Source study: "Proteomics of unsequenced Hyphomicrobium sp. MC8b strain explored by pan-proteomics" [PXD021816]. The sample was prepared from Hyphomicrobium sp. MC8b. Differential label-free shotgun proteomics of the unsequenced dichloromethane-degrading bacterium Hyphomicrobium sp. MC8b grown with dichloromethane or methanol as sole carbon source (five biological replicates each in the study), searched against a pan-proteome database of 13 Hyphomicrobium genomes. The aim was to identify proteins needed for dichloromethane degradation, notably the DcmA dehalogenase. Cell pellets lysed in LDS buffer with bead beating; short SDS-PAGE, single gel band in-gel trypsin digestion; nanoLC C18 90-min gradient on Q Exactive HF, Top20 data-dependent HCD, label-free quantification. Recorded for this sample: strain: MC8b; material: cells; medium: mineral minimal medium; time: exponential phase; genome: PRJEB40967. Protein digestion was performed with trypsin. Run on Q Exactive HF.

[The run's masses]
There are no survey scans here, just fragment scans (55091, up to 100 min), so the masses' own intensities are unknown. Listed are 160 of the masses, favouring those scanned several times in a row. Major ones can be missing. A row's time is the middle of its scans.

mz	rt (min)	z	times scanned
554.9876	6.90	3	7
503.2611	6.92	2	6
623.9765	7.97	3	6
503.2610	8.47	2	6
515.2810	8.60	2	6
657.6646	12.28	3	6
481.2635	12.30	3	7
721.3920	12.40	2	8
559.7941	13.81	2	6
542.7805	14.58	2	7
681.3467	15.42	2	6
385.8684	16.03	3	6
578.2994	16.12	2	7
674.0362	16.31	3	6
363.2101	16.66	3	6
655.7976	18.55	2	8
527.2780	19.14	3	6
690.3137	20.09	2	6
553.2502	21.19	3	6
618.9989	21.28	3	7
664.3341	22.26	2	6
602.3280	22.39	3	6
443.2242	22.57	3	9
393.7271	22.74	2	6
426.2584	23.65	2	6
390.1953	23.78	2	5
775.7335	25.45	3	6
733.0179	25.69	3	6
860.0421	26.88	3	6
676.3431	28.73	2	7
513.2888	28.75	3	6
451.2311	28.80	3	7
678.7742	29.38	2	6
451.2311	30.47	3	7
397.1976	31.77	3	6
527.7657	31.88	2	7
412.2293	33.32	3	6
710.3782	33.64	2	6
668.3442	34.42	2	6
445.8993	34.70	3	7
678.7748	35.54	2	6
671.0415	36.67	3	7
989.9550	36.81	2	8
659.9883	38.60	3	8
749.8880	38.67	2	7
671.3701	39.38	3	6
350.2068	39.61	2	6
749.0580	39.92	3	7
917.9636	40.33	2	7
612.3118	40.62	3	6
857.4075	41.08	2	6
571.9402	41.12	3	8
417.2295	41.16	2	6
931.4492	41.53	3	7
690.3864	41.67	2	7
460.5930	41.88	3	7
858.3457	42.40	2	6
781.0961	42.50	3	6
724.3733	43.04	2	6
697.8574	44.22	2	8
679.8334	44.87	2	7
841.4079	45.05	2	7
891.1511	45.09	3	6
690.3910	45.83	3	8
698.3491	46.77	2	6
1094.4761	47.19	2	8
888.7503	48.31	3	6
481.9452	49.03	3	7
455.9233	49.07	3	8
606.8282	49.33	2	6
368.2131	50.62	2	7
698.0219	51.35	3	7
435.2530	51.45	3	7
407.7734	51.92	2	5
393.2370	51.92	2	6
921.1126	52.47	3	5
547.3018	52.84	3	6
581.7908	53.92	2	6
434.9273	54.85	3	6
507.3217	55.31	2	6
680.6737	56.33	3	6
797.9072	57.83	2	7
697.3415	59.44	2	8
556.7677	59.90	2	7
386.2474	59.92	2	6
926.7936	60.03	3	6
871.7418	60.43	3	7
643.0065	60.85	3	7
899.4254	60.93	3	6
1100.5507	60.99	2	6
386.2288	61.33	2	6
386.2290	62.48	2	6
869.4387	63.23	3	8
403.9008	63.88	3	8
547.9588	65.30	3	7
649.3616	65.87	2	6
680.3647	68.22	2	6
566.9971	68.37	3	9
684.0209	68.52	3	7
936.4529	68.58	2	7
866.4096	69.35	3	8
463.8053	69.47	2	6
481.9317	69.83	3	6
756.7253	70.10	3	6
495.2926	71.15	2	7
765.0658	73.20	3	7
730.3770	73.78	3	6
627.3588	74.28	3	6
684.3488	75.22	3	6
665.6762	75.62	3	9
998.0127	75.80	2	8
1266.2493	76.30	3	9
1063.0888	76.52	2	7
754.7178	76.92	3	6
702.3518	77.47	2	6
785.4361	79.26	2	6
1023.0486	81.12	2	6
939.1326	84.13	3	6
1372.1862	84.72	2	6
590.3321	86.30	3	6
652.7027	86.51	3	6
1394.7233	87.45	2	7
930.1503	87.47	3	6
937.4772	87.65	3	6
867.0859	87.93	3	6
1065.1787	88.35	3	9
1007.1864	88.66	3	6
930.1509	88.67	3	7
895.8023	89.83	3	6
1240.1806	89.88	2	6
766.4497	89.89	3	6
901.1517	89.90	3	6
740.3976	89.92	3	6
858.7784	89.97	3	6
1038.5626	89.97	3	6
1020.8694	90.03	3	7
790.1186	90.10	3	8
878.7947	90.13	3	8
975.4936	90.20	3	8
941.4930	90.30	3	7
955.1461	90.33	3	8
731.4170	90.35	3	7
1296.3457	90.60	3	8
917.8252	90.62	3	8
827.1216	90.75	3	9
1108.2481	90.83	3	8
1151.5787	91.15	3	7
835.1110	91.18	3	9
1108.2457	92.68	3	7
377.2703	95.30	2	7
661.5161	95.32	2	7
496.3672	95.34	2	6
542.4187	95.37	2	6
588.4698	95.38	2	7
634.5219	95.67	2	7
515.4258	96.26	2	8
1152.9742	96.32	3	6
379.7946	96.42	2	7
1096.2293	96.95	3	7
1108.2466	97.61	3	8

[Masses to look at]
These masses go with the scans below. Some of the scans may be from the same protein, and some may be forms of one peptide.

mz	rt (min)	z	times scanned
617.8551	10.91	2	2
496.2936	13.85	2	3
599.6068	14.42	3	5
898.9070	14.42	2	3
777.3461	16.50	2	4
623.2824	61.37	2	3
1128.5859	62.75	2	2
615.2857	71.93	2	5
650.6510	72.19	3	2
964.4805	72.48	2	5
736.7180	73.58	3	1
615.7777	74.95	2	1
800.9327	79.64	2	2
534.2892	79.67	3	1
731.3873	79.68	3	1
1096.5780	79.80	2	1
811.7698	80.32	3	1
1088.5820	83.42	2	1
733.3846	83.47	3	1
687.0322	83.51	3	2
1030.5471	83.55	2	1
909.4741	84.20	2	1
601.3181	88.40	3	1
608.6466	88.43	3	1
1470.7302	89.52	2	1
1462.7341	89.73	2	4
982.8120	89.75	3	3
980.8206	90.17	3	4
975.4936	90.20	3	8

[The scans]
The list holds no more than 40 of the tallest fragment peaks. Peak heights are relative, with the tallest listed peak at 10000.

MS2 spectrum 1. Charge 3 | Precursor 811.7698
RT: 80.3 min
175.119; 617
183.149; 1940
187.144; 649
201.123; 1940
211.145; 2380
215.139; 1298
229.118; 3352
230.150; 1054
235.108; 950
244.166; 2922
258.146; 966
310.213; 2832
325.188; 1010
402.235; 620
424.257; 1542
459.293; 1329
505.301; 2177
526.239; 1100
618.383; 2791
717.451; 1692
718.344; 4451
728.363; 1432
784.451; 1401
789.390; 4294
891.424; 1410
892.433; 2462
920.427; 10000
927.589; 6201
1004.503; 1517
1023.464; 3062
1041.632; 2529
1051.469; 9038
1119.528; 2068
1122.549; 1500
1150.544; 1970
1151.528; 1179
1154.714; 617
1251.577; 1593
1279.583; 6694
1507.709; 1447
Candidate: AFRDLDAMMVEINPLVITKEK
Reliability: confident
Protein: Succinate--CoA ligase [ADP-forming] subunit beta (sucC, A0A1I7NRW1, Hyphomicrobium facile)
Fragment assignments: 505.301 is y4, 618.383 is y5, 717.451 is y6, 927.589 is y8, 1041.632 is y9, 1154.714 is y10, 789.390 is b7, 920.427 is b8, 1051.469 is b9, 526.239 is b9++, 1150.544 is b10, 1279.583 is b11, 258.146 is y2-H2O, 892.433 is a8, 1122.549 is a10, 183.149 is internal PL-CO, 187.144 is internal IT-CO, 211.145 is internal PL, 215.139 is internal IT, 230.150 is internal TK, 310.213 is internal PLV, 325.188 is internal INP, 424.257 is internal NPLV
Another precursor seems to contribute: IDFQDLYYYSAPK (2+, m/z 811.89): 229.118 is b2, 244.166 is y2, 402.235 is y4, 728.363 is y6, 891.424 is y7, 1004.503 is y8

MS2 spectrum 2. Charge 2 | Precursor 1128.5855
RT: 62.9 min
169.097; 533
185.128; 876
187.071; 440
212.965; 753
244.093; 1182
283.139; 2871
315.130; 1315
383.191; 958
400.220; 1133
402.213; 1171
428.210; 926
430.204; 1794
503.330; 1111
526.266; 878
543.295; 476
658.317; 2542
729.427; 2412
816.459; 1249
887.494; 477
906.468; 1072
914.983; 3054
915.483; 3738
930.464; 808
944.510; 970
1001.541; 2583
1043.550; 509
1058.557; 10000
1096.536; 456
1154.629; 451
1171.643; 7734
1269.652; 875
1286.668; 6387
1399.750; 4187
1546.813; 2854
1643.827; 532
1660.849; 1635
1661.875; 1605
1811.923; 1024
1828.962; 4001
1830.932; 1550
Candidate: LAGGEPANFLDIGGGASPERVTK
Reliability: confident
Protein: Succinate--CoA ligase [ADP-forming] subunit beta (sucC, A0A1I7NRW1, Hyphomicrobium facile)
Fragment assignments: 503.330 is y4, 729.427 is y6, 816.459 is y7, 887.494 is y8, 944.510 is y9, 1001.541 is y10, 1058.557 is y11, 1171.643 is y12, 1286.668 is y13, 1399.750 is y14, 1546.813 is y15, 1660.849 is y16, 1828.962 is y18, 914.983 is y18++, 185.128 is b2, 428.210 is b5, 1154.629 is y12-NH3, 1269.652 is y13-NH3, 1643.827 is y16-NH3, 1811.923 is y18-NH3, 906.468 is y18-NH3++, 400.220 is a5, 169.097 is internal PA, 187.071 is internal GE, 244.093 is internal GGE, 283.139 is internal PAN, 315.130 is internal AGGE, 543.295 is internal PANFL, 658.317 is internal PANFLD, 915.483 is y18++ isotope

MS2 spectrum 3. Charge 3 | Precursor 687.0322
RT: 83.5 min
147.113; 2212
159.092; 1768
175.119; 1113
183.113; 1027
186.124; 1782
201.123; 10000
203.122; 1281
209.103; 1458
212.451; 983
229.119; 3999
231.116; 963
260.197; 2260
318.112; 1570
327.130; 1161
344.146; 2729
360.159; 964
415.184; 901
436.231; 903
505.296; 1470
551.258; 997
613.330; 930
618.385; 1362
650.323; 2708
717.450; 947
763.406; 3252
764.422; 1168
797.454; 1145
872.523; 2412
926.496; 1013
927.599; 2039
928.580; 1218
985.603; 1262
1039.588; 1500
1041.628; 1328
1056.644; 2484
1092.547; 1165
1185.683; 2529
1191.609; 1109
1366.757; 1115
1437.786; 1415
Compared with scan 1, this peptide measures about 374.21 Da lighter. The peaks in common include scan 1's y4, y5, y6, y8 and y9. Moved by the same mass: scan 1's b7 to 415.184 (b4 here).
Candidate: DLDAMMVEINPLVITKEK
Reliability: confident
Protein: Succinate--CoA ligase [ADP-forming] subunit beta (sucC, A0A1I7NRW1, Hyphomicrobium facile)
Fragment assignments: 147.113 is y1, 505.296 is y4, 618.385 is y5, 717.450 is y6, 927.599 is y8, 1041.628 is y9, 229.119 is b2, 344.146 is b3, 415.184 is b4, 201.123 is a2, 318.112 is internal DAM, 360.159 is internal MVE

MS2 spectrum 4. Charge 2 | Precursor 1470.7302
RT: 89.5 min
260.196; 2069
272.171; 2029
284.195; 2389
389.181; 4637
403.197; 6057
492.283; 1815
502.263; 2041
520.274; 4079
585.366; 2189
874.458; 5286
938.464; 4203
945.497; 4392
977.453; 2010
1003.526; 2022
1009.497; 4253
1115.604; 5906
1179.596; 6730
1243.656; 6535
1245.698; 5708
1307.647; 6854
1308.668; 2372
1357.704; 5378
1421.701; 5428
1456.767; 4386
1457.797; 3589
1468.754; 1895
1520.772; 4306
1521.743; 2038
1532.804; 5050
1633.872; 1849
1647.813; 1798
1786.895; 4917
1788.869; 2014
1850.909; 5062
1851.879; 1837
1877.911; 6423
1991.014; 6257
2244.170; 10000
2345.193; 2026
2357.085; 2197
Candidate: GLSYVGLDGDIGC[Carbamidomethyl]IVNGAGLAMATLDM[Oxidation]IK
Reliability: possible
Alternative assignments: GLSYVGLDGDIGC[Carbamidomethyl]IVNGAGLAM[Oxidation]ATLDMIK [possible]
The peaks do not settle the modification site.
Protein: Succinate--CoA ligase [ADP-forming] subunit beta (sucC, A0A1I7NRW1, Hyphomicrobium facile)
Fragment assignments for the leading candidate: 260.196 is y2, 938.464 is y8, 1009.497 is y9, 1179.596 is y11, 1421.701 is y14, 1520.772 is y15, 1633.872 is y16, 1850.909 is y18, 520.274 is b5, 977.453 is b10, 945.497 is y9-CH4SO, 1115.604 is y11-CH4SO, 1357.704 is y14-CH4SO, 1456.767 is y15-CH4SO, 403.197 is b4-H2O, 502.263 is b5-H2O

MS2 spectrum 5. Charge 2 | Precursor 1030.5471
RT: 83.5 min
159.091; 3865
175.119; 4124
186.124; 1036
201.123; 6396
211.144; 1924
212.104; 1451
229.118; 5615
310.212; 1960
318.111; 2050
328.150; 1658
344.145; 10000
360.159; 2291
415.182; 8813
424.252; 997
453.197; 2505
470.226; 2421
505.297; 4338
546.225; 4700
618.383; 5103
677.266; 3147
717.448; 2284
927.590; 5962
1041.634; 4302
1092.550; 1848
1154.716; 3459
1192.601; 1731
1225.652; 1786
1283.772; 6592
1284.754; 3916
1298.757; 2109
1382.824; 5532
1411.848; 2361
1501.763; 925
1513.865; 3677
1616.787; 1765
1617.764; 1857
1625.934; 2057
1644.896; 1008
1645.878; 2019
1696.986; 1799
Candidate: DLDAMMVEINPLVITKEK with an M+1 precursor
Reliability: confident
Protein: Succinate--CoA ligase [ADP-forming] subunit beta (sucC, A0A1I7NRW1, Hyphomicrobium facile)
Fragment assignments: 505.297 is y4, 618.383 is y5, 717.448 is y6, 927.590 is y8, 1041.634 is y9, 1154.716 is y10, 1283.772 is y11, 1382.824 is y12, 1513.865 is y13, 1644.896 is y14, 229.118 is b2, 344.145 is b3, 415.182 is b4, 546.225 is b5, 677.266 is b6, 201.123 is a2, 211.144 is internal PL, 212.104 is internal NP, 310.212 is internal PLV, 318.111 is internal DAM, 360.159 is internal MVE, 424.252 is internal NPLV

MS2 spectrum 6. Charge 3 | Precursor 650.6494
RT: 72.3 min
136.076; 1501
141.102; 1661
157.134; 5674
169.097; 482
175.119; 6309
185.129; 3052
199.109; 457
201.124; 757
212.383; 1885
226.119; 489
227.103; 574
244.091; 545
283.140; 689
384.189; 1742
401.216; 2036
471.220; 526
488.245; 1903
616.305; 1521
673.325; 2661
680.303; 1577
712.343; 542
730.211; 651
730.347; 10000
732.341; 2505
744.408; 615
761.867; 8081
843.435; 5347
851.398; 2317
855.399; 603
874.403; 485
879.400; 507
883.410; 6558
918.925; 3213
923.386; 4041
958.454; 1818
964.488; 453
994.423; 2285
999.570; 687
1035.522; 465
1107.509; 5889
Candidate: LAGGEPANFLDIGGGASPER with a sodium ion in place of a proton (+21.982 Da); the site is not settled
Reliability: probable
Protein: Succinate--CoA ligase [ADP-forming] subunit beta (sucC, A0A1I7NRW1, Hyphomicrobium facile)
Fragment assignments: 175.119 is y1, 401.216 is y3, 488.245 is y4, 616.305 is y6, 673.325 is y7, 730.347 is y8, 843.435 is y9, 958.454 is y10, 883.410 is y18++, 918.925 is y19++, 185.129 is b2, 879.400 is b9, 1107.509 is b11, 384.189 is y3-NH3, 471.220 is y4-NH3, 712.343 is y8-H2O, 874.403 is y18-H2O++, 157.134 is a2, 851.398 is a9, 141.102 is internal PA-CO, 169.097 is internal PA, 199.109 is internal PE-CO, 227.103 is internal PE, 283.140 is internal PAN

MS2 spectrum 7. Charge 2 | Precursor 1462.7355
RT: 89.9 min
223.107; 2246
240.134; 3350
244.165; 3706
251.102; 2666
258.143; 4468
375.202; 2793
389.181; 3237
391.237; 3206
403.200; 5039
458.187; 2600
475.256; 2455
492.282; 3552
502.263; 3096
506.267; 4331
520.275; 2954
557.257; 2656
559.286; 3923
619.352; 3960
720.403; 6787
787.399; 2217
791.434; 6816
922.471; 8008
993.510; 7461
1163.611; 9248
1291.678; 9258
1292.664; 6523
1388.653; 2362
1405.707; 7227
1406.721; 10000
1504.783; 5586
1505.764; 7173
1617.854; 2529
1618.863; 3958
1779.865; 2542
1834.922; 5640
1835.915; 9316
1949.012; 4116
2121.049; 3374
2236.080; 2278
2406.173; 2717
Candidate: GLSYVGLDGDIGC[Carbamidomethyl]IVNGAGLAMATLDMIK
Reliability: confident
Protein: Succinate--CoA ligase [ADP-forming] subunit beta (sucC, A0A1I7NRW1, Hyphomicrobium facile)
Fragment assignments: 391.237 is y3, 506.267 is y4, 619.352 is y5, 720.403 is y6, 791.434 is y7, 922.471 is y8, 993.510 is y9, 1163.611 is y11, 1291.678 is y13, 1405.707 is y14, 1504.783 is y15, 1617.854 is y16, 1834.922 is y18, 258.143 is b3, 520.275 is b5, 240.134 is b3-H2O, 403.200 is b4-H2O, 502.263 is b5-H2O, 559.286 is b6-H2O, 787.399 is b8-H2O, 492.282 is a5, 223.107 is internal SY-CO, 251.102 is internal SY, 1406.721 is y14 isotope, 1618.863 is y16 isotope, 1835.915 is y18 isotope

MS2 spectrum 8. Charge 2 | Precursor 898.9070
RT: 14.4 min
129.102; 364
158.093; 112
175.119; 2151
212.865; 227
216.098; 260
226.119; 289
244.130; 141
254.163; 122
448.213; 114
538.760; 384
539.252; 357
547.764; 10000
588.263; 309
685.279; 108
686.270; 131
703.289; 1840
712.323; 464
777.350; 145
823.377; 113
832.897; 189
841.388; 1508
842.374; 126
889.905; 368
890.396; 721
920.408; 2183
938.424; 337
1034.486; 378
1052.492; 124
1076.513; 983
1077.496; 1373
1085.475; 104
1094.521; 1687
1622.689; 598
Candidate: DKSQEDPRETYASDR
Reliability: confident
Protein: Succinate--CoA ligase [ADP-forming] subunit beta (sucC, A0A1I7NRW1, Hyphomicrobium facile)
Fragment assignments: 175.119 is y1, 448.213 is y4, 712.323 is y6, 1094.521 is y9, 547.764 is y9++, 777.350 is y13++, 841.388 is y14++, 244.130 is b2, 588.263 is b5, 703.289 is b6, 1085.475 is b9, 1622.689 is b14, 158.093 is y1-NH3, 1076.513 is y9-H2O, 1077.496 is y9-NH3, 538.760 is y9-H2O++, 539.252 is y9-NH3++, 226.119 is b2-H2O, 685.279 is b6-H2O, 686.270 is b6-NH3, 938.424 is b8-H2O, 889.905 is parent-H2O++, 890.396 is parent-NH3++, 216.098 is internal SQ, 254.163 is internal PR

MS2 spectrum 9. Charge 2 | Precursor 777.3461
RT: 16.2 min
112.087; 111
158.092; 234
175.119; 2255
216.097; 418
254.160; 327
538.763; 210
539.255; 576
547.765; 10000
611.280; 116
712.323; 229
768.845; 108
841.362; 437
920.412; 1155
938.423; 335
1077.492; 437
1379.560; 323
Against scan 8, the neutral mass is about 243.12 Da lighter. Recurring here: that scan's y1, y6 and y9++. Moved by the same mass: that scan's b14 to 1379.560 (b12 here).
Candidate: SQEDPRETYASDR
Reliability: confident
Protein: Succinate--CoA ligase [ADP-forming] subunit beta (sucC, A0A1I7NRW1, Hyphomicrobium facile)
Fragment assignments: 175.119 is y1, 611.280 is y5, 712.323 is y6, 841.362 is y7, 547.765 is y9++, 216.097 is b2, 1379.560 is b12, 158.092 is y1-NH3, 1077.492 is y9-NH3, 538.763 is y9-H2O++, 539.255 is y9-NH3++, 768.845 is parent-NH3++, 254.160 is internal PR, 112.087 is immonium R-NH3

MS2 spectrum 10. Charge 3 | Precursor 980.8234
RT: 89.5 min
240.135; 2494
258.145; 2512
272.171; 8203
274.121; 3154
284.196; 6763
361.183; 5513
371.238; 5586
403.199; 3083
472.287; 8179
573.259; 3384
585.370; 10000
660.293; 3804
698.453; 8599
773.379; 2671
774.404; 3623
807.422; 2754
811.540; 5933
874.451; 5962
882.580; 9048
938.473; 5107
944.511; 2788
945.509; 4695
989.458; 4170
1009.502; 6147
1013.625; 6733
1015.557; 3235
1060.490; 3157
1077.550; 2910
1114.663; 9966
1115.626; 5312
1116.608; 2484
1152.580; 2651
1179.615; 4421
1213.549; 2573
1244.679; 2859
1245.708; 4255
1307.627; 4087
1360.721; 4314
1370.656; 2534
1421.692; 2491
Relative to scan 7, this peptide measures about 15.99 Da heavier. Recurring here: scan 7's b3. Shifted by that mass: scan 7's y7 to 807.422, y8 to 938.473, y9 to 1009.502, y11 to 1179.615, y14 to 1421.692.
Candidate: GLSYVGLDGDIGC[Carbamidomethyl]IVNGAGLAMATLDM[Oxidation]IK
Reliability: possible
Protein: Succinate--CoA ligase [ADP-forming] subunit beta (sucC, A0A1I7NRW1, Hyphomicrobium facile), if the peptide is right
Fragment assignments: 807.422 is y7, 938.473 is y8, 1009.502 is y9, 1179.615 is y11, 1421.692 is y14, 258.145 is b3, 945.509 is y9-CH4SO, 240.135 is b3-H2O, 403.199 is b4-H2O

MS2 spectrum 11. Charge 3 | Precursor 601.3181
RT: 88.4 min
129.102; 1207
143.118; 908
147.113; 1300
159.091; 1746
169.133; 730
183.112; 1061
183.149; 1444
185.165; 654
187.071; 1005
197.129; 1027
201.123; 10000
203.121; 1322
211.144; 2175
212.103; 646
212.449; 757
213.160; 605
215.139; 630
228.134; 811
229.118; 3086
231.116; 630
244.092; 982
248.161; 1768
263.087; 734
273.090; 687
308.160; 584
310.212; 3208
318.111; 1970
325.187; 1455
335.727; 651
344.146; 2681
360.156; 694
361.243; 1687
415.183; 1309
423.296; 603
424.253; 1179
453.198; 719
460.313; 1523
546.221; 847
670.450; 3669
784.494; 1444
Against scan 3, this peptide measures about 257.14 Da lighter. Recurring here: scan 3's b2, b3, b4 and y1. Moved by the same mass: that scan's y4 to 248.161 (y2 here), y5 to 361.243 (y3 here), y6 to 460.313 (y4 here), y8 to 670.450 (y6 here), y9 to 784.494 (y7 here).
Candidate: DLDAMMVEINPLVITK
Reliability: confident
Protein: Succinate--CoA ligase [ADP-forming] subunit beta (sucC, A0A1I7NRW1, Hyphomicrobium facile)
Fragment assignments: 147.113 is y1, 248.161 is y2, 361.243 is y3, 460.313 is y4, 670.450 is y6, 335.727 is y6++, 784.494 is y7, 229.118 is b2, 344.146 is b3, 415.183 is b4, 546.221 is b5, 129.102 is y1-H2O, 201.123 is a2, 183.149 is internal PL-CO, 185.165 is internal LV-CO, 187.071 is internal DA, 197.129 is internal IT-H2O, 203.121 is internal MV-CO, 211.144 is internal PL, 212.103 is internal NP, 213.160 is internal LV, 215.139 is internal IT, 228.134 is internal IN, 231.116 is internal MV, 263.087 is internal MM, 310.212 is internal PLV, 318.111 is internal DAM, 325.187 is internal INP, 360.156 is internal MVE, 423.296 is internal PLVI, 424.253 is internal NPLV

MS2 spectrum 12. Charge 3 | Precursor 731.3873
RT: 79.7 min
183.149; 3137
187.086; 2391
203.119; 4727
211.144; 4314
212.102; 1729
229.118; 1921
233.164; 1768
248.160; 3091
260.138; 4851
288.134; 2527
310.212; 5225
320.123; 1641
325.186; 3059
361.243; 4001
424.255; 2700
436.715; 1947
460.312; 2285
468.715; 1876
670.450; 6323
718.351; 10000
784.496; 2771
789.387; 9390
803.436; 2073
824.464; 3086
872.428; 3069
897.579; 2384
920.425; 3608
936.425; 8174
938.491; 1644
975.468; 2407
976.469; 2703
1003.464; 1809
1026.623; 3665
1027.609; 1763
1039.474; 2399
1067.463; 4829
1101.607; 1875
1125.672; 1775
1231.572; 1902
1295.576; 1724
Relative to scan 11, the neutral mass is about 390.21 Da heavier. Recurring here: scan 11's y2, y3, y4, y6 and y7. Moved by the same mass: that scan's b5 to 936.425 (b8 here).
Candidate: AFRDLDAM[Oxidation]MVEINPLVITK
Reliability: probable
Alternative assignments: AFRDLDAMM[Oxidation]VEINPLVITK [unlikely]
The peaks do not settle the modification site.
Protein: Succinate--CoA ligase [ADP-forming] subunit beta (sucC, A0A1I7NRW1, Hyphomicrobium facile)
Fragment assignments for the leading candidate: 248.160 is y2, 361.243 is y3, 460.312 is y4, 670.450 is y6, 784.496 is y7, 897.579 is y8, 1026.623 is y9, 718.351 is b6, 789.387 is b7, 936.425 is b8, 468.715 is b8++, 1067.463 is b9, 1295.576 is b11, 872.428 is b8-CH4SO, 1003.464 is b9-CH4SO, 1231.572 is b11-CH4SO, 1039.474 is a9, 183.149 is internal PL-CO, 211.144 is internal PL, 212.102 is internal NP, 229.118 is internal DL, 310.212 is internal PLV, 325.186 is internal INP, 424.255 is internal NPLV

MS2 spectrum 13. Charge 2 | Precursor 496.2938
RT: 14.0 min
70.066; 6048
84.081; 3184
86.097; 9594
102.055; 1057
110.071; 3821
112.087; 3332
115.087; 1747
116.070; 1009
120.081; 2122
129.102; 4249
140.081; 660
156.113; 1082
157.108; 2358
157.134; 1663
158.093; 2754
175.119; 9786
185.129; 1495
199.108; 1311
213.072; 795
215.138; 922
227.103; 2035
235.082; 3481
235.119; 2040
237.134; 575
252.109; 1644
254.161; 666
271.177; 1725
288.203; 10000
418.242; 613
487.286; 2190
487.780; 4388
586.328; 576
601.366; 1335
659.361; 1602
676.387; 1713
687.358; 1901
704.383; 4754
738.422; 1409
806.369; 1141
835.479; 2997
Candidate: RPHIAELR
Reliability: confident
Protein: Succinate--CoA ligase [ADP-forming] subunit beta (sucC, A0A1I7NRW1, Hyphomicrobium facile)
Fragment assignments: 175.119 is y1, 288.203 is y2, 601.366 is y5, 738.422 is y6, 835.479 is y7, 418.242 is y7++, 254.161 is b2, 704.383 is b6, 157.108 is y1-H2O, 158.093 is y1-NH3, 271.177 is y2-NH3, 237.134 is b2-NH3, 687.358 is b6-NH3, 676.387 is a6, 487.286 is parent-H2O++, 487.780 is parent-NH3++, 157.134 is internal IA-CO, 185.129 is internal IA, 235.119 is internal PH, 70.066 is immonium P, 86.097 is immonium L/I, 102.055 is immonium E, 110.071 is immonium H, 112.087 is immonium R-NH3

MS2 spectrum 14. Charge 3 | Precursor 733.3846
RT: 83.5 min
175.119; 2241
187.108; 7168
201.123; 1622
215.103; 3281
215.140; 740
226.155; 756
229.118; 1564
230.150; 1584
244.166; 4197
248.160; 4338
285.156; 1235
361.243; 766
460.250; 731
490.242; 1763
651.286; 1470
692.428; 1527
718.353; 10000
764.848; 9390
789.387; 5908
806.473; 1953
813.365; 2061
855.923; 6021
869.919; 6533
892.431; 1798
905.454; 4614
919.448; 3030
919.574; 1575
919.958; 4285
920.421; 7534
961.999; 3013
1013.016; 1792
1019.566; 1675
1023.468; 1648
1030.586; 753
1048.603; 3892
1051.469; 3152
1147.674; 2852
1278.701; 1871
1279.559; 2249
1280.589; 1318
Candidate: unidentified

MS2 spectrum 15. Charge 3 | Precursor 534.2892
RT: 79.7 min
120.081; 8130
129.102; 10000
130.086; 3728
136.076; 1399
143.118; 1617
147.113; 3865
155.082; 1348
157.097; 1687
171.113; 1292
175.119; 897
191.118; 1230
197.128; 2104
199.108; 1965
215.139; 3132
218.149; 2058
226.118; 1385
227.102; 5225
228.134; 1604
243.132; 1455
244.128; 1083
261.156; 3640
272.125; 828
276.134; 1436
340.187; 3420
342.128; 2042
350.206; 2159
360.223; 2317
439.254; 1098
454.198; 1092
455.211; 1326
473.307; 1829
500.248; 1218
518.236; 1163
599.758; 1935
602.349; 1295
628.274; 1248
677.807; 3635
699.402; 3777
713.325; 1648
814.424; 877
Candidate: ELAFGLGVDPEIVNK
Reliability: confident
Protein: Succinate--CoA ligase [ADP-forming] subunit beta (sucC, A0A1I7NRW1, Hyphomicrobium facile)
Fragment assignments: 147.113 is y1, 261.156 is y2, 360.223 is y3, 473.307 is y4, 602.349 is y5, 699.402 is y6, 350.206 is y6++, 814.424 is y7, 243.132 is b2, 129.102 is y1-H2O, 130.086 is y1-NH3, 244.128 is y2-NH3, 500.248 is b5-H2O, 215.139 is a2, 143.118 is internal GL-CO, 157.097 is internal GV, 171.113 is internal GL, 199.108 is internal PE-CO, 227.102 is internal PE, 228.134 is internal GLG, 272.125 is internal GVD, 276.134 is internal AFG, 340.187 is internal PEI, 342.128 is internal DPE, 439.254 is internal PEIV, 455.211 is internal DPEI, 120.081 is immonium F

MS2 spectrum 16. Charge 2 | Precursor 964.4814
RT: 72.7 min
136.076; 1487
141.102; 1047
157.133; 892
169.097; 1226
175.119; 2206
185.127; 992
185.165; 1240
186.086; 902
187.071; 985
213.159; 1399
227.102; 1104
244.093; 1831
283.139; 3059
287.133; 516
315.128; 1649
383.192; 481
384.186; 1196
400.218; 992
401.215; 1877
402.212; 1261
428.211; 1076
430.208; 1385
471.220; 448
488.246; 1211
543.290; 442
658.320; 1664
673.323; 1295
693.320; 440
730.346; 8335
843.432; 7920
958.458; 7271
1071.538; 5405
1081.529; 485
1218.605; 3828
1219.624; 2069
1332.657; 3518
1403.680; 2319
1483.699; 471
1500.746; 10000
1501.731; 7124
Compared with scan 6, the neutral mass is about 21.98 Da lighter. The peaks in common include scan 6's b2, y1, y3, y4, y7, y8, y9 and y10.
Candidate: LAGGEPANFLDIGGGASPER
Reliability: confident
Protein: Succinate--CoA ligase [ADP-forming] subunit beta (sucC, A0A1I7NRW1, Hyphomicrobium facile)
Fragment assignments: 175.119 is y1, 401.215 is y3, 488.246 is y4, 673.323 is y7, 730.346 is y8, 843.432 is y9, 958.458 is y10, 1071.538 is y11, 1218.605 is y12, 1332.657 is y13, 1403.680 is y14, 1500.746 is y15, 185.127 is b2, 428.211 is b5, 287.133 is y2-NH3, 384.186 is y3-NH3, 471.220 is y4-NH3, 658.320 is y13-NH3++, 1483.699 is y15-NH3, 693.320 is b8-NH3, 157.133 is a2, 400.218 is a5, 141.102 is internal PA-CO, 169.097 is internal PA, 186.086 is internal AN, 187.071 is internal GE, 227.102 is internal EP, 244.093 is internal GGE, 283.139 is internal PAN, 315.128 is internal AGGE, 430.208 is internal PANF, 543.290 is internal PANFL

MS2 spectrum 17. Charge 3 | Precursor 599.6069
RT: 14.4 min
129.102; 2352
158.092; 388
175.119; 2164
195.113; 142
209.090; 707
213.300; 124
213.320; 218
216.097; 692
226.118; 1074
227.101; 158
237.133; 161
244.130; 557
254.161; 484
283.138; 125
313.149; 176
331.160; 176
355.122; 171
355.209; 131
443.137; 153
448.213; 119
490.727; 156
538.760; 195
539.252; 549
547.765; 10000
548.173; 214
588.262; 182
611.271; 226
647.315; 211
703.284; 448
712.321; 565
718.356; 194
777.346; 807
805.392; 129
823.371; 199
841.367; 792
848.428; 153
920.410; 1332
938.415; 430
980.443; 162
Same neutral mass as scan 8, in a different charge state and at about the same time. Recurring here: that scan's b2, b5, b6, y1, y4, y6, y9++ and y13++.
Candidate: DKSQEDPRETYASDR
Reliability: confident
Protein: Succinate--CoA ligase [ADP-forming] subunit beta (sucC, A0A1I7NRW1, Hyphomicrobium facile)
Fragment assignments: 175.119 is y1, 448.213 is y4, 611.271 is y5, 712.321 is y6, 841.367 is y7, 547.765 is y9++, 777.346 is y13++, 244.130 is b2, 331.160 is b3, 588.262 is b5, 703.284 is b6, 158.092 is y1-NH3, 216.097 is y4-NH3++, 823.371 is y7-H2O, 980.443 is y8-NH3, 490.727 is y8-NH3++, 538.760 is y9-H2O++, 539.252 is y9-NH3++, 226.118 is b2-H2O, 227.101 is b2-NH3, 313.149 is b3-H2O, 938.415 is b8-H2O, 254.161 is internal PR, 647.315 is internal PRETY, 718.356 is internal PRETYA

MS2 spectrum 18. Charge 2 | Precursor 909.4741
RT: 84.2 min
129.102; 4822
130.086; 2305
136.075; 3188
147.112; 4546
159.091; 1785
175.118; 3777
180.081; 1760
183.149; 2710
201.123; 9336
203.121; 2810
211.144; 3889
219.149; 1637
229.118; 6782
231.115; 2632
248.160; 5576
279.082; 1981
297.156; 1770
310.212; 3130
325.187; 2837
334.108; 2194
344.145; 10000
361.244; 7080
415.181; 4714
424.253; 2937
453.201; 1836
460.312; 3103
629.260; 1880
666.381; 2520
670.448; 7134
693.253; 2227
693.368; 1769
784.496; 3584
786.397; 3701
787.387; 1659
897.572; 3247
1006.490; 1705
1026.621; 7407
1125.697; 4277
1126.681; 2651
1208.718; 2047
Compared with scan 11, this peptide measures about 16.00 Da heavier. Recurring here: that scan's b3, b4, y1, y2, y3, y4, y6 and y7.
Candidate: DLDAMM[Oxidation]VEINPLVITK
Reliability: likely
Alternative assignments: DLDAM[Oxidation]MVEINPLVITK [unlikely]
The peaks do not settle the modification site.
Protein: Succinate--CoA ligase [ADP-forming] subunit beta (sucC, A0A1I7NRW1, Hyphomicrobium facile)
Fragment assignments for the leading candidate: 147.112 is y1, 248.160 is y2, 361.244 is y3, 460.312 is y4, 670.448 is y6, 784.496 is y7, 897.572 is y8, 1026.621 is y9, 229.118 is b2, 344.145 is b3, 415.181 is b4, 693.253 is b6, 129.102 is y1-H2O, 130.086 is y1-NH3, 1208.718 is y11-CH4SO, 629.260 is b6-CH4SO, 201.123 is a2, 183.149 is internal PL-CO, 211.144 is internal PL, 279.082 is internal MM[Oxidation], 310.212 is internal PLV, 325.187 is internal INP, 424.253 is internal NPLV

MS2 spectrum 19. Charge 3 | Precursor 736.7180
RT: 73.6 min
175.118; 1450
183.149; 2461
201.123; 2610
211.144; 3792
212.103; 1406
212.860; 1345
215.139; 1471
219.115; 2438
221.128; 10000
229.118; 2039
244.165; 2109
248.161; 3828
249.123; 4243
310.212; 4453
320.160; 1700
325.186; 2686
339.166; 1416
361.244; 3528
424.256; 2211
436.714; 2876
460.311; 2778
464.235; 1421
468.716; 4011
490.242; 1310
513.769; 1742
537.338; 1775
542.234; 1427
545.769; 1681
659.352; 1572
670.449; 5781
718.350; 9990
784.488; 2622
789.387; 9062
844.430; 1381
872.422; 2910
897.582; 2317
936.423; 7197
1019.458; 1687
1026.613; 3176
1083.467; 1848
Against scan 12, the neutral mass is about 15.99 Da heavier. Shared peaks include that scan's b8++, y2, y3, y4, y6, y7, y8 and y9. Shifted by that mass: that scan's b9 to 1083.467.
Candidate: AFRDLDAM[Oxidation]M[Oxidation]VEINPLVITK
Reliability: confident
Protein: Succinate--CoA ligase [ADP-forming] subunit beta (sucC, A0A1I7NRW1, Hyphomicrobium facile)
Fragment assignments: 248.161 is y2, 361.244 is y3, 460.311 is y4, 670.449 is y6, 784.488 is y7, 897.582 is y8, 1026.613 is y9, 219.115 is b2, 490.242 is b4, 718.350 is b6, 789.387 is b7, 936.423 is b8, 468.716 is b8++, 1083.467 is b9, 542.234 is b9++, 872.422 is b8-CH4SO, 1019.458 is b9-CH4SO, 183.149 is internal PL-CO, 201.123 is internal DL-CO, 211.144 is internal PL, 212.103 is internal NP, 215.139 is internal IT, 229.118 is internal DL, 310.212 is internal PLV, 325.186 is internal INP, 424.256 is internal NPLV

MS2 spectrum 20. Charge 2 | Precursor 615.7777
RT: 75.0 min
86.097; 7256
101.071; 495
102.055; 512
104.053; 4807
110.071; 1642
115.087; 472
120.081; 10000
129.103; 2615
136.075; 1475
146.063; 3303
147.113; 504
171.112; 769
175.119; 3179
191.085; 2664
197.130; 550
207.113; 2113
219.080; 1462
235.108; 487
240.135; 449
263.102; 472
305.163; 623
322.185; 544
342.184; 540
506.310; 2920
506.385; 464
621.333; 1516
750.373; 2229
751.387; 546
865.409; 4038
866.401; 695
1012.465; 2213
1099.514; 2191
Candidate: MSFDEN[Deamidated]ALFR
Reliability: confident
Protein: Succinate--CoA ligase [ADP-forming] subunit beta (sucC, A0A1I7NRW1, Hyphomicrobium facile)
Fragment assignments: 175.119 is y1, 322.185 is y2, 506.310 is y4, 621.333 is y5, 750.373 is y6, 865.409 is y7, 1012.465 is y8, 1099.514 is y9, 219.080 is b2, 305.163 is y2-NH3, 191.085 is a2, 207.113 is internal SF-CO, 235.108 is internal SF, 263.102 is internal FD, 86.097 is immonium L/I, 102.055 is immonium E, 104.053 is immonium M, 120.081 is immonium F

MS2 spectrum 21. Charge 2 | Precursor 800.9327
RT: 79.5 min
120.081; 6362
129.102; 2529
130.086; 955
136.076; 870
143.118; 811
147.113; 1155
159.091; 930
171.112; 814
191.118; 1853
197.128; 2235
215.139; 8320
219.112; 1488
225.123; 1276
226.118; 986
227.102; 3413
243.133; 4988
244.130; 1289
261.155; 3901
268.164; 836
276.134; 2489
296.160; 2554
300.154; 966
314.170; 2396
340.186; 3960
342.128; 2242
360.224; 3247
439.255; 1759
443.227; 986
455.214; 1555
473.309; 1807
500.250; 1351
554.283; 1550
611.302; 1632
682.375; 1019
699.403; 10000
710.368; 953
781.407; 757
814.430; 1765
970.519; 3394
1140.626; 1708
Same neutral mass as scan 15, in a different charge state and at about the same time. The peaks in common include that scan's b2, y1, y2, y3, y4, y6 and y7.
Candidate: ELAFGLGVDPEIVNK
Reliability: confident
Protein: Succinate--CoA ligase [ADP-forming] subunit beta (sucC, A0A1I7NRW1, Hyphomicrobium facile)
Fragment assignments: 147.113 is y1, 261.155 is y2, 360.224 is y3, 473.309 is y4, 699.403 is y6, 814.430 is y7, 970.519 is y9, 1140.626 is y11, 243.133 is b2, 314.170 is b3, 129.102 is y1-H2O, 130.086 is y1-NH3, 244.130 is y2-NH3, 682.375 is y6-NH3, 225.123 is b2-H2O, 296.160 is b3-H2O, 443.227 is b4-H2O, 500.250 is b5-H2O, 215.139 is a2, 143.118 is internal GL-CO, 171.112 is internal GL, 191.118 is internal AF-CO, 219.112 is internal AF, 227.102 is internal PE, 276.134 is internal AFG, 340.186 is internal PEI, 342.128 is internal DPE, 439.255 is internal PEIV, 455.214 is internal DPEI, 120.081 is immonium F

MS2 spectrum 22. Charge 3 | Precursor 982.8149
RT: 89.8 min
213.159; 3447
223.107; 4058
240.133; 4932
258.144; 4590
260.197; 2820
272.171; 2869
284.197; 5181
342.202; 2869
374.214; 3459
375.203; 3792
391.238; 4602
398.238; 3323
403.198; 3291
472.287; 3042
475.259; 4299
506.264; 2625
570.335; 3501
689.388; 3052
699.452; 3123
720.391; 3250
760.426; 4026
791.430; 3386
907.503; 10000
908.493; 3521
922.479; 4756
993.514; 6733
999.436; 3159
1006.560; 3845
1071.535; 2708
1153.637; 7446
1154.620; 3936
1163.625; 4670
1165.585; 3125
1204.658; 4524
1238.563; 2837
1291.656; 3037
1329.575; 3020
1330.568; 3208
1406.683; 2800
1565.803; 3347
Candidate: GLSYVGLDGDIGC[Carbamidomethyl]IVNGAGLAMATLDMIK with a sodium ion in place of a proton (+21.982 Da); the site is not settled
Reliability: possible
Protein: Succinate--CoA ligase [ADP-forming] subunit beta (sucC, A0A1I7NRW1, Hyphomicrobium facile), if the peptide is right
Fragment assignments: 260.197 is y2, 391.238 is y3, 506.264 is y4, 720.391 is y6, 791.430 is y7, 922.479 is y8, 993.514 is y9, 1163.625 is y11, 1291.656 is y13, 1071.535 is y21++, 258.144 is b3, 999.436 is b10, 1329.575 is b13, 374.214 is y3-NH3, 240.133 is b3-H2O, 403.198 is b4-H2O, 1330.568 is b13 isotope

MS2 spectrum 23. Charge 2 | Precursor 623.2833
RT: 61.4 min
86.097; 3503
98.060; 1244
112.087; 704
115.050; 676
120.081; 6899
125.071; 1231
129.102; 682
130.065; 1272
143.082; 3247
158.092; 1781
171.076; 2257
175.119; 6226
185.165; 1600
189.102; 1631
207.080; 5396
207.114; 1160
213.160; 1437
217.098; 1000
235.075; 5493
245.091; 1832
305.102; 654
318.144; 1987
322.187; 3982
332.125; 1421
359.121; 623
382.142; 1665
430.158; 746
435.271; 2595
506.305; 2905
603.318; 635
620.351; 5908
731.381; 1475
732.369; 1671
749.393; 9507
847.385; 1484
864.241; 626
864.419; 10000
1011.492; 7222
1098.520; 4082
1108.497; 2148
Compared with scan 20, this peptide measures about 15.01 Da heavier. Recurring here: scan 20's y1, y2 and y4.
Candidate: M[Oxidation]SFDENALFR
Reliability: confident
Protein: Succinate--CoA ligase [ADP-forming] subunit beta (sucC, A0A1I7NRW1, Hyphomicrobium facile)
Fragment assignments: 175.119 is y1, 322.187 is y2, 435.271 is y3, 506.305 is y4, 620.351 is y5, 749.393 is y6, 864.419 is y7, 1011.492 is y8, 1098.520 is y9, 235.075 is b2, 382.142 is b3, 158.092 is y1-NH3, 731.381 is y6-H2O, 732.369 is y6-NH3, 171.076 is b2-CH4SO, 318.144 is b3-CH4SO, 207.080 is a2, 359.121 is internal DEN, 430.158 is internal DENA, 86.097 is immonium L/I, 112.087 is immonium R-NH3, 120.081 is immonium F

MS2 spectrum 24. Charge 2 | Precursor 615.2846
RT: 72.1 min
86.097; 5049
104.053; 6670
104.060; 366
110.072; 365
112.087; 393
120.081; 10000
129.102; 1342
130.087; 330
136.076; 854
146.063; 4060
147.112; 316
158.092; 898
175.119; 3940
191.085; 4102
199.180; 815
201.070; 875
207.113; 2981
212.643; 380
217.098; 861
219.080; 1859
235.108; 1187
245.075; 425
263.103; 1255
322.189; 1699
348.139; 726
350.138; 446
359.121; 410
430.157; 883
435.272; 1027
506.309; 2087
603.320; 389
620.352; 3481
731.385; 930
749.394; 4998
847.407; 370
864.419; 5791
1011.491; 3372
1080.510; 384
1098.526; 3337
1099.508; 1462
Relative to scan 20, the neutral mass is about 0.99 Da lighter. Shared peaks include that scan's b2, y1, y2 and y4. Shifted by that mass: scan 20's y5 to 620.352, y6 to 749.394, y7 to 864.419, y8 to 1011.491, y9 to 1098.526.
Candidate: MSFDENALFR
Reliability: confident
Protein: Succinate--CoA ligase [ADP-forming] subunit beta (sucC, A0A1I7NRW1, Hyphomicrobium facile)
Fragment assignments: 175.119 is y1, 322.189 is y2, 435.272 is y3, 506.309 is y4, 620.352 is y5, 749.394 is y6, 864.419 is y7, 1011.491 is y8, 1098.526 is y9, 219.080 is b2, 158.092 is y1-NH3, 603.320 is y5-NH3, 731.385 is y6-H2O, 1080.510 is y9-H2O, 201.070 is b2-H2O, 348.139 is b3-H2O, 191.085 is a2, 207.113 is internal SF-CO, 217.098 is internal SF-H2O, 235.108 is internal SF, 245.075 is internal DE, 263.103 is internal FD, 350.138 is internal SFD, 359.121 is internal DEN, 430.157 is internal DENA, 86.097 is immonium L/I, 104.053 is immonium M, 112.087 is immonium R-NH3, 120.081 is immonium F

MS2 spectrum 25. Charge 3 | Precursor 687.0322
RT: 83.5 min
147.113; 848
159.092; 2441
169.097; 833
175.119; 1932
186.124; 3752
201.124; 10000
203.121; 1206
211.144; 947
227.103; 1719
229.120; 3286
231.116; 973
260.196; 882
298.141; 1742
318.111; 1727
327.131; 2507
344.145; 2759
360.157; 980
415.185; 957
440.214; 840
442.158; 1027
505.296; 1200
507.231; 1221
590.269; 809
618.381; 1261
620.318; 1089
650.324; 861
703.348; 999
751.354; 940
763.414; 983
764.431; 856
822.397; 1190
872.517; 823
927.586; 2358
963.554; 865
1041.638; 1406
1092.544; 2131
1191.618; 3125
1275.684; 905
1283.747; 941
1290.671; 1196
Same precursor as scan 3 and at about the same time. Shared peaks include scan 3's b2, b3, b4, y1, y4, y5, y8 and y9.
Candidate: DLDAMMVEINPLVITKEK
Reliability: confident
Protein: Succinate--CoA ligase [ADP-forming] subunit beta (sucC, A0A1I7NRW1, Hyphomicrobium facile)
Fragment assignments: 147.113 is y1, 505.296 is y4, 618.381 is y5, 927.586 is y8, 1041.638 is y9, 1283.747 is y11, 229.120 is b2, 344.145 is b3, 415.185 is b4, 201.124 is a2, 318.111 is internal DAM, 360.157 is internal MVE

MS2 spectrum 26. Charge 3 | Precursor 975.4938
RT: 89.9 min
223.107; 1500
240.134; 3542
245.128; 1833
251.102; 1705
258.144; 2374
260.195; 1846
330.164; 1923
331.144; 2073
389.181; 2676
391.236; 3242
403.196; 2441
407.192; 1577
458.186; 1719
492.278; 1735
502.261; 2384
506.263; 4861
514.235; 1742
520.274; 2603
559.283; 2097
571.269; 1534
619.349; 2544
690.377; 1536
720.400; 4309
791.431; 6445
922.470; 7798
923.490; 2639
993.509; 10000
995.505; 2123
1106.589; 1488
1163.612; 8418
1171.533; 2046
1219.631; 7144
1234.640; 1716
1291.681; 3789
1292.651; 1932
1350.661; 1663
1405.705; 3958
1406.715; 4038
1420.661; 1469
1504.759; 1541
The same neutral mass as scan 7, at another charge and at about the same time. Shared peaks include that scan's y6, y7, y8, y9, y11, y13, y14 and y15.
Candidate: GLSYVGLDGDIGC[Carbamidomethyl]IVNGAGLAMATLDMIK
Reliability: confident
Protein: Succinate--CoA ligase [ADP-forming] subunit beta (sucC, A0A1I7NRW1, Hyphomicrobium facile)
Fragment assignments: 260.195 is y2, 391.236 is y3, 506.263 is y4, 619.349 is y5, 720.400 is y6, 791.431 is y7, 922.470 is y8, 993.509 is y9, 1106.589 is y10, 1163.612 is y11, 1234.640 is y12, 1291.681 is y13, 1405.705 is y14, 1504.759 is y15, 258.144 is b3, 520.274 is b5, 690.377 is b7, 1420.661 is b14, 240.134 is b3-H2O, 403.196 is b4-H2O, 502.261 is b5-H2O, 559.283 is b6-H2O, 492.278 is a5, 223.107 is internal SY-CO, 251.102 is internal SY, 330.164 is internal TLD, 331.144 is internal IGC[Carbamidomethyl], 407.192 is internal SYVG, 1406.715 is y14 isotope

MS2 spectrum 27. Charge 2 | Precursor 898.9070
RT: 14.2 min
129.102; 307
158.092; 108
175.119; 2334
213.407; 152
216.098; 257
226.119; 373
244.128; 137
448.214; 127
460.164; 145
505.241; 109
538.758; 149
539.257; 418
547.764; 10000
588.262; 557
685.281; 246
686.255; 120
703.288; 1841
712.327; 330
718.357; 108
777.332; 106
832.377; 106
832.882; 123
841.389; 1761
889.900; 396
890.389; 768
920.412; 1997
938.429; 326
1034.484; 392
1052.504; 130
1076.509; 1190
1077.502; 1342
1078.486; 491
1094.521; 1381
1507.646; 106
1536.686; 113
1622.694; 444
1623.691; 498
Same precursor as scan 8 and at about the same time. Shared peaks include scan 8's b6, b14, y1, y4, y6, y9, y9++ and y14++.
Candidate: DKSQEDPRETYASDR
Reliability: confident
Protein: Succinate--CoA ligase [ADP-forming] subunit beta (sucC, A0A1I7NRW1, Hyphomicrobium facile)
Fragment assignments: 175.119 is y1, 448.214 is y4, 712.327 is y6, 1094.521 is y9, 547.764 is y9++, 841.389 is y14++, 244.128 is b2, 588.262 is b5, 703.288 is b6, 1622.694 is b14, 158.092 is y1-NH3, 1076.509 is y9-H2O, 1077.502 is y9-NH3, 538.758 is y9-H2O++, 539.257 is y9-NH3++, 832.377 is y14-H2O++, 832.882 is y14-NH3++, 226.119 is b2-H2O, 685.281 is b6-H2O, 686.255 is b6-NH3, 938.429 is b8-H2O, 889.900 is parent-H2O++, 890.389 is parent-NH3++, 216.098 is internal SQ, 460.164 is internal SQED, 1623.691 is b14 isotope

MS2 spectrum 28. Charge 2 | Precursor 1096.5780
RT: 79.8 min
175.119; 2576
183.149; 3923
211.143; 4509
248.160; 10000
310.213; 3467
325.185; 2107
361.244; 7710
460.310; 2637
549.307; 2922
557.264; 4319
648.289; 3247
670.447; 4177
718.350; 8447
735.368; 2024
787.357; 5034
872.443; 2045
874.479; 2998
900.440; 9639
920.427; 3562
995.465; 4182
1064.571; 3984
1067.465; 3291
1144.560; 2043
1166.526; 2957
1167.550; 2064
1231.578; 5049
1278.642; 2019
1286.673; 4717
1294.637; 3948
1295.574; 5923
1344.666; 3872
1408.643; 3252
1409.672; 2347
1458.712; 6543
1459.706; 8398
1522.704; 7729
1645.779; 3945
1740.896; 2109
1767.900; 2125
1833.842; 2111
The same neutral mass as scan 12, in a different charge state and at about the same time. A modification may sit on another residue here, which would move the fragments between the two sites. Shared peaks include that scan's b6, b9, b11, y2, y3, y4 and y6.
Candidate: AFRDLDAMM[Oxidation]VEINPLVITK
Reliability: confident
Protein: Succinate--CoA ligase [ADP-forming] subunit beta (sucC, A0A1I7NRW1, Hyphomicrobium facile)
Fragment assignments: 248.160 is y2, 361.244 is y3, 460.310 is y4, 670.447 is y6, 718.350 is b6, 920.427 is b8, 1067.465 is b9, 1166.526 is b10, 1295.574 is b11, 648.289 is b11++, 1408.643 is b12, 1522.704 is b13, 1231.578 is b11-CH4SO, 1344.666 is b12-CH4SO, 1767.900 is b16-CH4SO, 1064.571 is parent-CH4SO++, 310.213 is internal PLV, 325.185 is internal INP

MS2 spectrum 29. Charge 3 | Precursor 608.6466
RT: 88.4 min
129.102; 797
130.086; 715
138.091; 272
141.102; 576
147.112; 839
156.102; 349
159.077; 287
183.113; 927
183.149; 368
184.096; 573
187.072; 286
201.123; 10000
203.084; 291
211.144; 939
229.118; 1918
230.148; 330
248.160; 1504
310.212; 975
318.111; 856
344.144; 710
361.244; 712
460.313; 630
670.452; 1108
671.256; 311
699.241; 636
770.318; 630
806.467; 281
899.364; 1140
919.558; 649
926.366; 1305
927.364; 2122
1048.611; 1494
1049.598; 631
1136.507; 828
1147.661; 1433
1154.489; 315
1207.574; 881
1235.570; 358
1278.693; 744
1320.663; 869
Compared with scan 11, the neutral mass is about 21.99 Da heavier. Recurring here: that scan's b2, b3, y1, y2, y3, y4 and y6.
Candidate: DLDAMMVEINPLVITK, carrying a sodium ion in place of a proton (+21.982 Da) at an undetermined site
Reliability: probable
Protein: Succinate--CoA ligase [ADP-forming] subunit beta (sucC, A0A1I7NRW1, Hyphomicrobium facile)
Fragment assignments: 147.112 is y1, 248.160 is y2, 361.244 is y3, 460.313 is y4, 670.452 is y6, 1048.611 is y9, 1147.661 is y10, 1278.693 is y11, 229.118 is b2, 344.144 is b3, 927.364 is b8, 1154.489 is b10, 129.102 is y1-H2O, 130.086 is y1-NH3, 230.148 is y2-H2O, 201.123 is a2, 899.364 is a8, 159.077 is internal DA-CO, 183.149 is internal PL-CO, 187.072 is internal DA, 203.084 is internal AM, 211.144 is internal PL, 310.212 is internal PLV, 318.111 is internal DAM

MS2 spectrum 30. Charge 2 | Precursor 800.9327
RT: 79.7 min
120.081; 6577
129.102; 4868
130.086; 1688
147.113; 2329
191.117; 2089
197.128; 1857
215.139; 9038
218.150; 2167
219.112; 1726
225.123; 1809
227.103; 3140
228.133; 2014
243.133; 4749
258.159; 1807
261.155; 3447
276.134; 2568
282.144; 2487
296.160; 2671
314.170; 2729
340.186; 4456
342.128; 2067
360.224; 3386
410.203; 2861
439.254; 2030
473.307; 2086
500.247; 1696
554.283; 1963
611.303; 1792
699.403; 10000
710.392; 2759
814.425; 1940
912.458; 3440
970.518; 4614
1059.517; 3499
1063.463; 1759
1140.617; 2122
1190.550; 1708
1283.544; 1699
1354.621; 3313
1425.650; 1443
Same precursor as scan 21 and at about the same time. Shared peaks include that scan's y1, y2, y3, y4, y6, y7, y9 and y11.
Candidate: ELAFGLGVDPEIVNK
Reliability: confident
Protein: Succinate--CoA ligase [ADP-forming] subunit beta (sucC, A0A1I7NRW1, Hyphomicrobium facile)
Fragment assignments: 147.113 is y1, 261.155 is y2, 360.224 is y3, 473.307 is y4, 699.403 is y6, 814.425 is y7, 970.518 is y9, 1140.617 is y11, 243.133 is b2, 314.170 is b3, 129.102 is y1-H2O, 130.086 is y1-NH3, 225.123 is b2-H2O, 296.160 is b3-H2O, 500.247 is b5-H2O, 215.139 is a2, 191.117 is internal AF-CO, 219.112 is internal AF, 227.103 is internal PE, 228.133 is internal GLG, 276.134 is internal AFG, 340.186 is internal PEI, 342.128 is internal DPE, 439.254 is internal PEIV, 120.081 is immonium F

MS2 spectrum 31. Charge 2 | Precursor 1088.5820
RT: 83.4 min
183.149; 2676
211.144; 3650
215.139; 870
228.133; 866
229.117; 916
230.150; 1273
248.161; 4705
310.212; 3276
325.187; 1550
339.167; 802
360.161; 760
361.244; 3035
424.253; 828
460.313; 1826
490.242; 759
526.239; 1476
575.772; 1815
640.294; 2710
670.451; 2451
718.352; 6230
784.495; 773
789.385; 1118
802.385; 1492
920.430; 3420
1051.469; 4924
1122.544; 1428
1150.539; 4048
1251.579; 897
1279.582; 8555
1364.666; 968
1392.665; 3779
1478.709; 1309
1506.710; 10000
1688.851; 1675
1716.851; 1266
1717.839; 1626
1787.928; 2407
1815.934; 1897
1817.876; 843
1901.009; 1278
Relative to scan 12, this peptide measures about 15.99 Da lighter. Shared peaks include that scan's b6, b7, y2, y3, y4, y6 and y7. Shifted by that mass: scan 12's b8 to 920.430, b9 to 1051.469, b11 to 1279.582.
Candidate: AFRDLDAMMVEINPLVITK
Reliability: confident
Protein: Succinate--CoA ligase [ADP-forming] subunit beta (sucC, A0A1I7NRW1, Hyphomicrobium facile)
Fragment assignments: 248.161 is y2, 361.244 is y3, 460.313 is y4, 670.451 is y6, 784.495 is y7, 490.242 is b4, 718.352 is b6, 789.385 is b7, 920.430 is b8, 1051.469 is b9, 526.239 is b9++, 1150.539 is b10, 575.772 is b10++, 1279.582 is b11, 640.294 is b11++, 1392.665 is b12, 1506.710 is b13, 802.385 is b14++, 1716.851 is b15, 230.150 is y2-H2O, 1122.544 is a10, 1251.579 is a11, 1364.666 is a12, 1478.709 is a13, 1688.851 is a15, 183.149 is internal PL-CO, 211.144 is internal PL, 215.139 is internal IT, 228.133 is internal IN, 229.117 is internal DL, 310.212 is internal PLV, 325.187 is internal INP, 360.161 is internal MVE, 424.253 is internal NPLV

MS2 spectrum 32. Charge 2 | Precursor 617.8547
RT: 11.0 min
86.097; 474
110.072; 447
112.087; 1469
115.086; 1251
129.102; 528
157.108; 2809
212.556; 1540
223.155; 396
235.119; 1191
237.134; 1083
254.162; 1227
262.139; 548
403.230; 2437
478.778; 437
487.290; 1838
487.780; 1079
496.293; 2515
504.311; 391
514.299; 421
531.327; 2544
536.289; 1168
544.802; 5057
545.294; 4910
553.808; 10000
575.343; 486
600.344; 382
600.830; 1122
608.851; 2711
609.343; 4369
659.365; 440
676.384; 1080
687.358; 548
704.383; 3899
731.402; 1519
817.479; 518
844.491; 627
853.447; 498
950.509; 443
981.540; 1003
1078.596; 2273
Relative to scan 13, the neutral mass is about 243.12 Da heavier. Shared peaks include that scan's b2 and b6. Shifted by that mass: scan 13's y2 to 531.327 (y4 here), y5 to 844.491 (y7 here), y6 to 981.540 (y8 here), y7 to 1078.596 (y9 here).
Candidate: RPHIAELRDK
Reliability: confident
Protein: Succinate--CoA ligase [ADP-forming] subunit beta (sucC, A0A1I7NRW1, Hyphomicrobium facile)
Fragment assignments: 262.139 is y2, 531.327 is y4, 731.402 is y6, 844.491 is y7, 981.540 is y8, 1078.596 is y9, 254.162 is b2, 504.311 is b4, 575.343 is b5, 704.383 is b6, 817.479 is b7, 487.290 is b8++, 544.802 is b9++, 129.102 is y1-H2O, 514.299 is y4-NH3, 237.134 is b2-NH3, 687.358 is b6-NH3, 478.778 is b8-NH3++, 536.289 is b9-NH3++, 608.851 is parent-H2O++, 609.343 is parent-NH3++, 235.119 is internal PH, 86.097 is immonium L/I, 110.072 is immonium H, 112.087 is immonium R-NH3

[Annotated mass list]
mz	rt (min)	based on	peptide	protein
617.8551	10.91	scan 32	RPHIAELRDK	sucC
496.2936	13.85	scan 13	RPHIAELR	sucC
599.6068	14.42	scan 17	DKSQEDPRETYASDR	sucC
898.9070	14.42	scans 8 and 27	DKSQEDPRETYASDR	sucC
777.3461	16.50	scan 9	SQEDPRETYASDR	sucC
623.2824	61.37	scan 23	M[Oxidation]SFDENALFR	sucC
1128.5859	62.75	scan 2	LAGGEPANFLDIGGGASPERVTK	sucC
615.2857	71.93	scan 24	MSFDENALFR	sucC
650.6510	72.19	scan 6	LAGGEPANFLDIGGGASPER + a sodium ion in place of a proton (+21.982 Da) (site open)	sucC
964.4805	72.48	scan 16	LAGGEPANFLDIGGGASPER	sucC
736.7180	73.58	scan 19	AFRDLDAM[Oxidation]M[Oxidation]VEINPLVITK	sucC
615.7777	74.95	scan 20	MSFDEN[Deamidated]ALFR	sucC
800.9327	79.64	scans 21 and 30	ELAFGLGVDPEIVNK	sucC
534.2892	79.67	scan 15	ELAFGLGVDPEIVNK	sucC
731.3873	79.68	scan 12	AFRDLDAM[Oxidation]MVEINPLVITK (site uncertain)	sucC
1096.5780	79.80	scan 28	AFRDLDAMM[Oxidation]VEINPLVITK	sucC
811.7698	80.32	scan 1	AFRDLDAMMVEINPLVITKEK	sucC
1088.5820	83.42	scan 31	AFRDLDAMMVEINPLVITK	sucC
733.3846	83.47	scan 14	unassigned	-
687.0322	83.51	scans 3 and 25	DLDAMMVEINPLVITKEK	sucC
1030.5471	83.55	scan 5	DLDAMMVEINPLVITKEK with an M+1 precursor	sucC
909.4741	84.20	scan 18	DLDAMM[Oxidation]VEINPLVITK (site uncertain)	sucC
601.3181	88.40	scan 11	DLDAMMVEINPLVITK	sucC
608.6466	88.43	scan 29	DLDAMMVEINPLVITK with a sodium ion in place of a proton (+21.982 Da) (unlocalised)	sucC
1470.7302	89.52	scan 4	GLSYVGLDGDIGC[Carbamidomethyl]IVNGAGLAMATLDM[Oxidation]IK (site uncertain)	sucC
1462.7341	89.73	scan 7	GLSYVGLDGDIGC[Carbamidomethyl]IVNGAGLAMATLDMIK	sucC
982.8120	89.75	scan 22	GLSYVGLDGDIGC[Carbamidomethyl]IVNGAGLAMATLDMIK and a sodium ion in place of a proton (+21.982 Da), position not fixed by the fragments (only a guess)	sucC, if the peptide is right
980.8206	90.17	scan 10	GLSYVGLDGDIGC[Carbamidomethyl]IVNGAGLAMATLDM[Oxidation]IK (uncertain)	sucC, if the peptide is right
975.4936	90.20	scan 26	GLSYVGLDGDIGC[Carbamidomethyl]IVNGAGLAMATLDMIK	sucC

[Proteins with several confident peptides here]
- Scans 1, 2, 3, 4, 5, 6, 7, 8, 9, 11, 12, 13, 15, 16, 17, 18, 19, 20, 21, 23, 24, 25, 26, 27, 28, 29, 30, 31 and 32: 13 peptides of Succinate--CoA ligase [ADP-forming] subunit beta (sucC, A0A1I7NRW1, Hyphomicrobium facile). These scans cover residues 161-175, 186-206 and 215-299 of its 388 residues. Scans 10 and 22 may belong here too.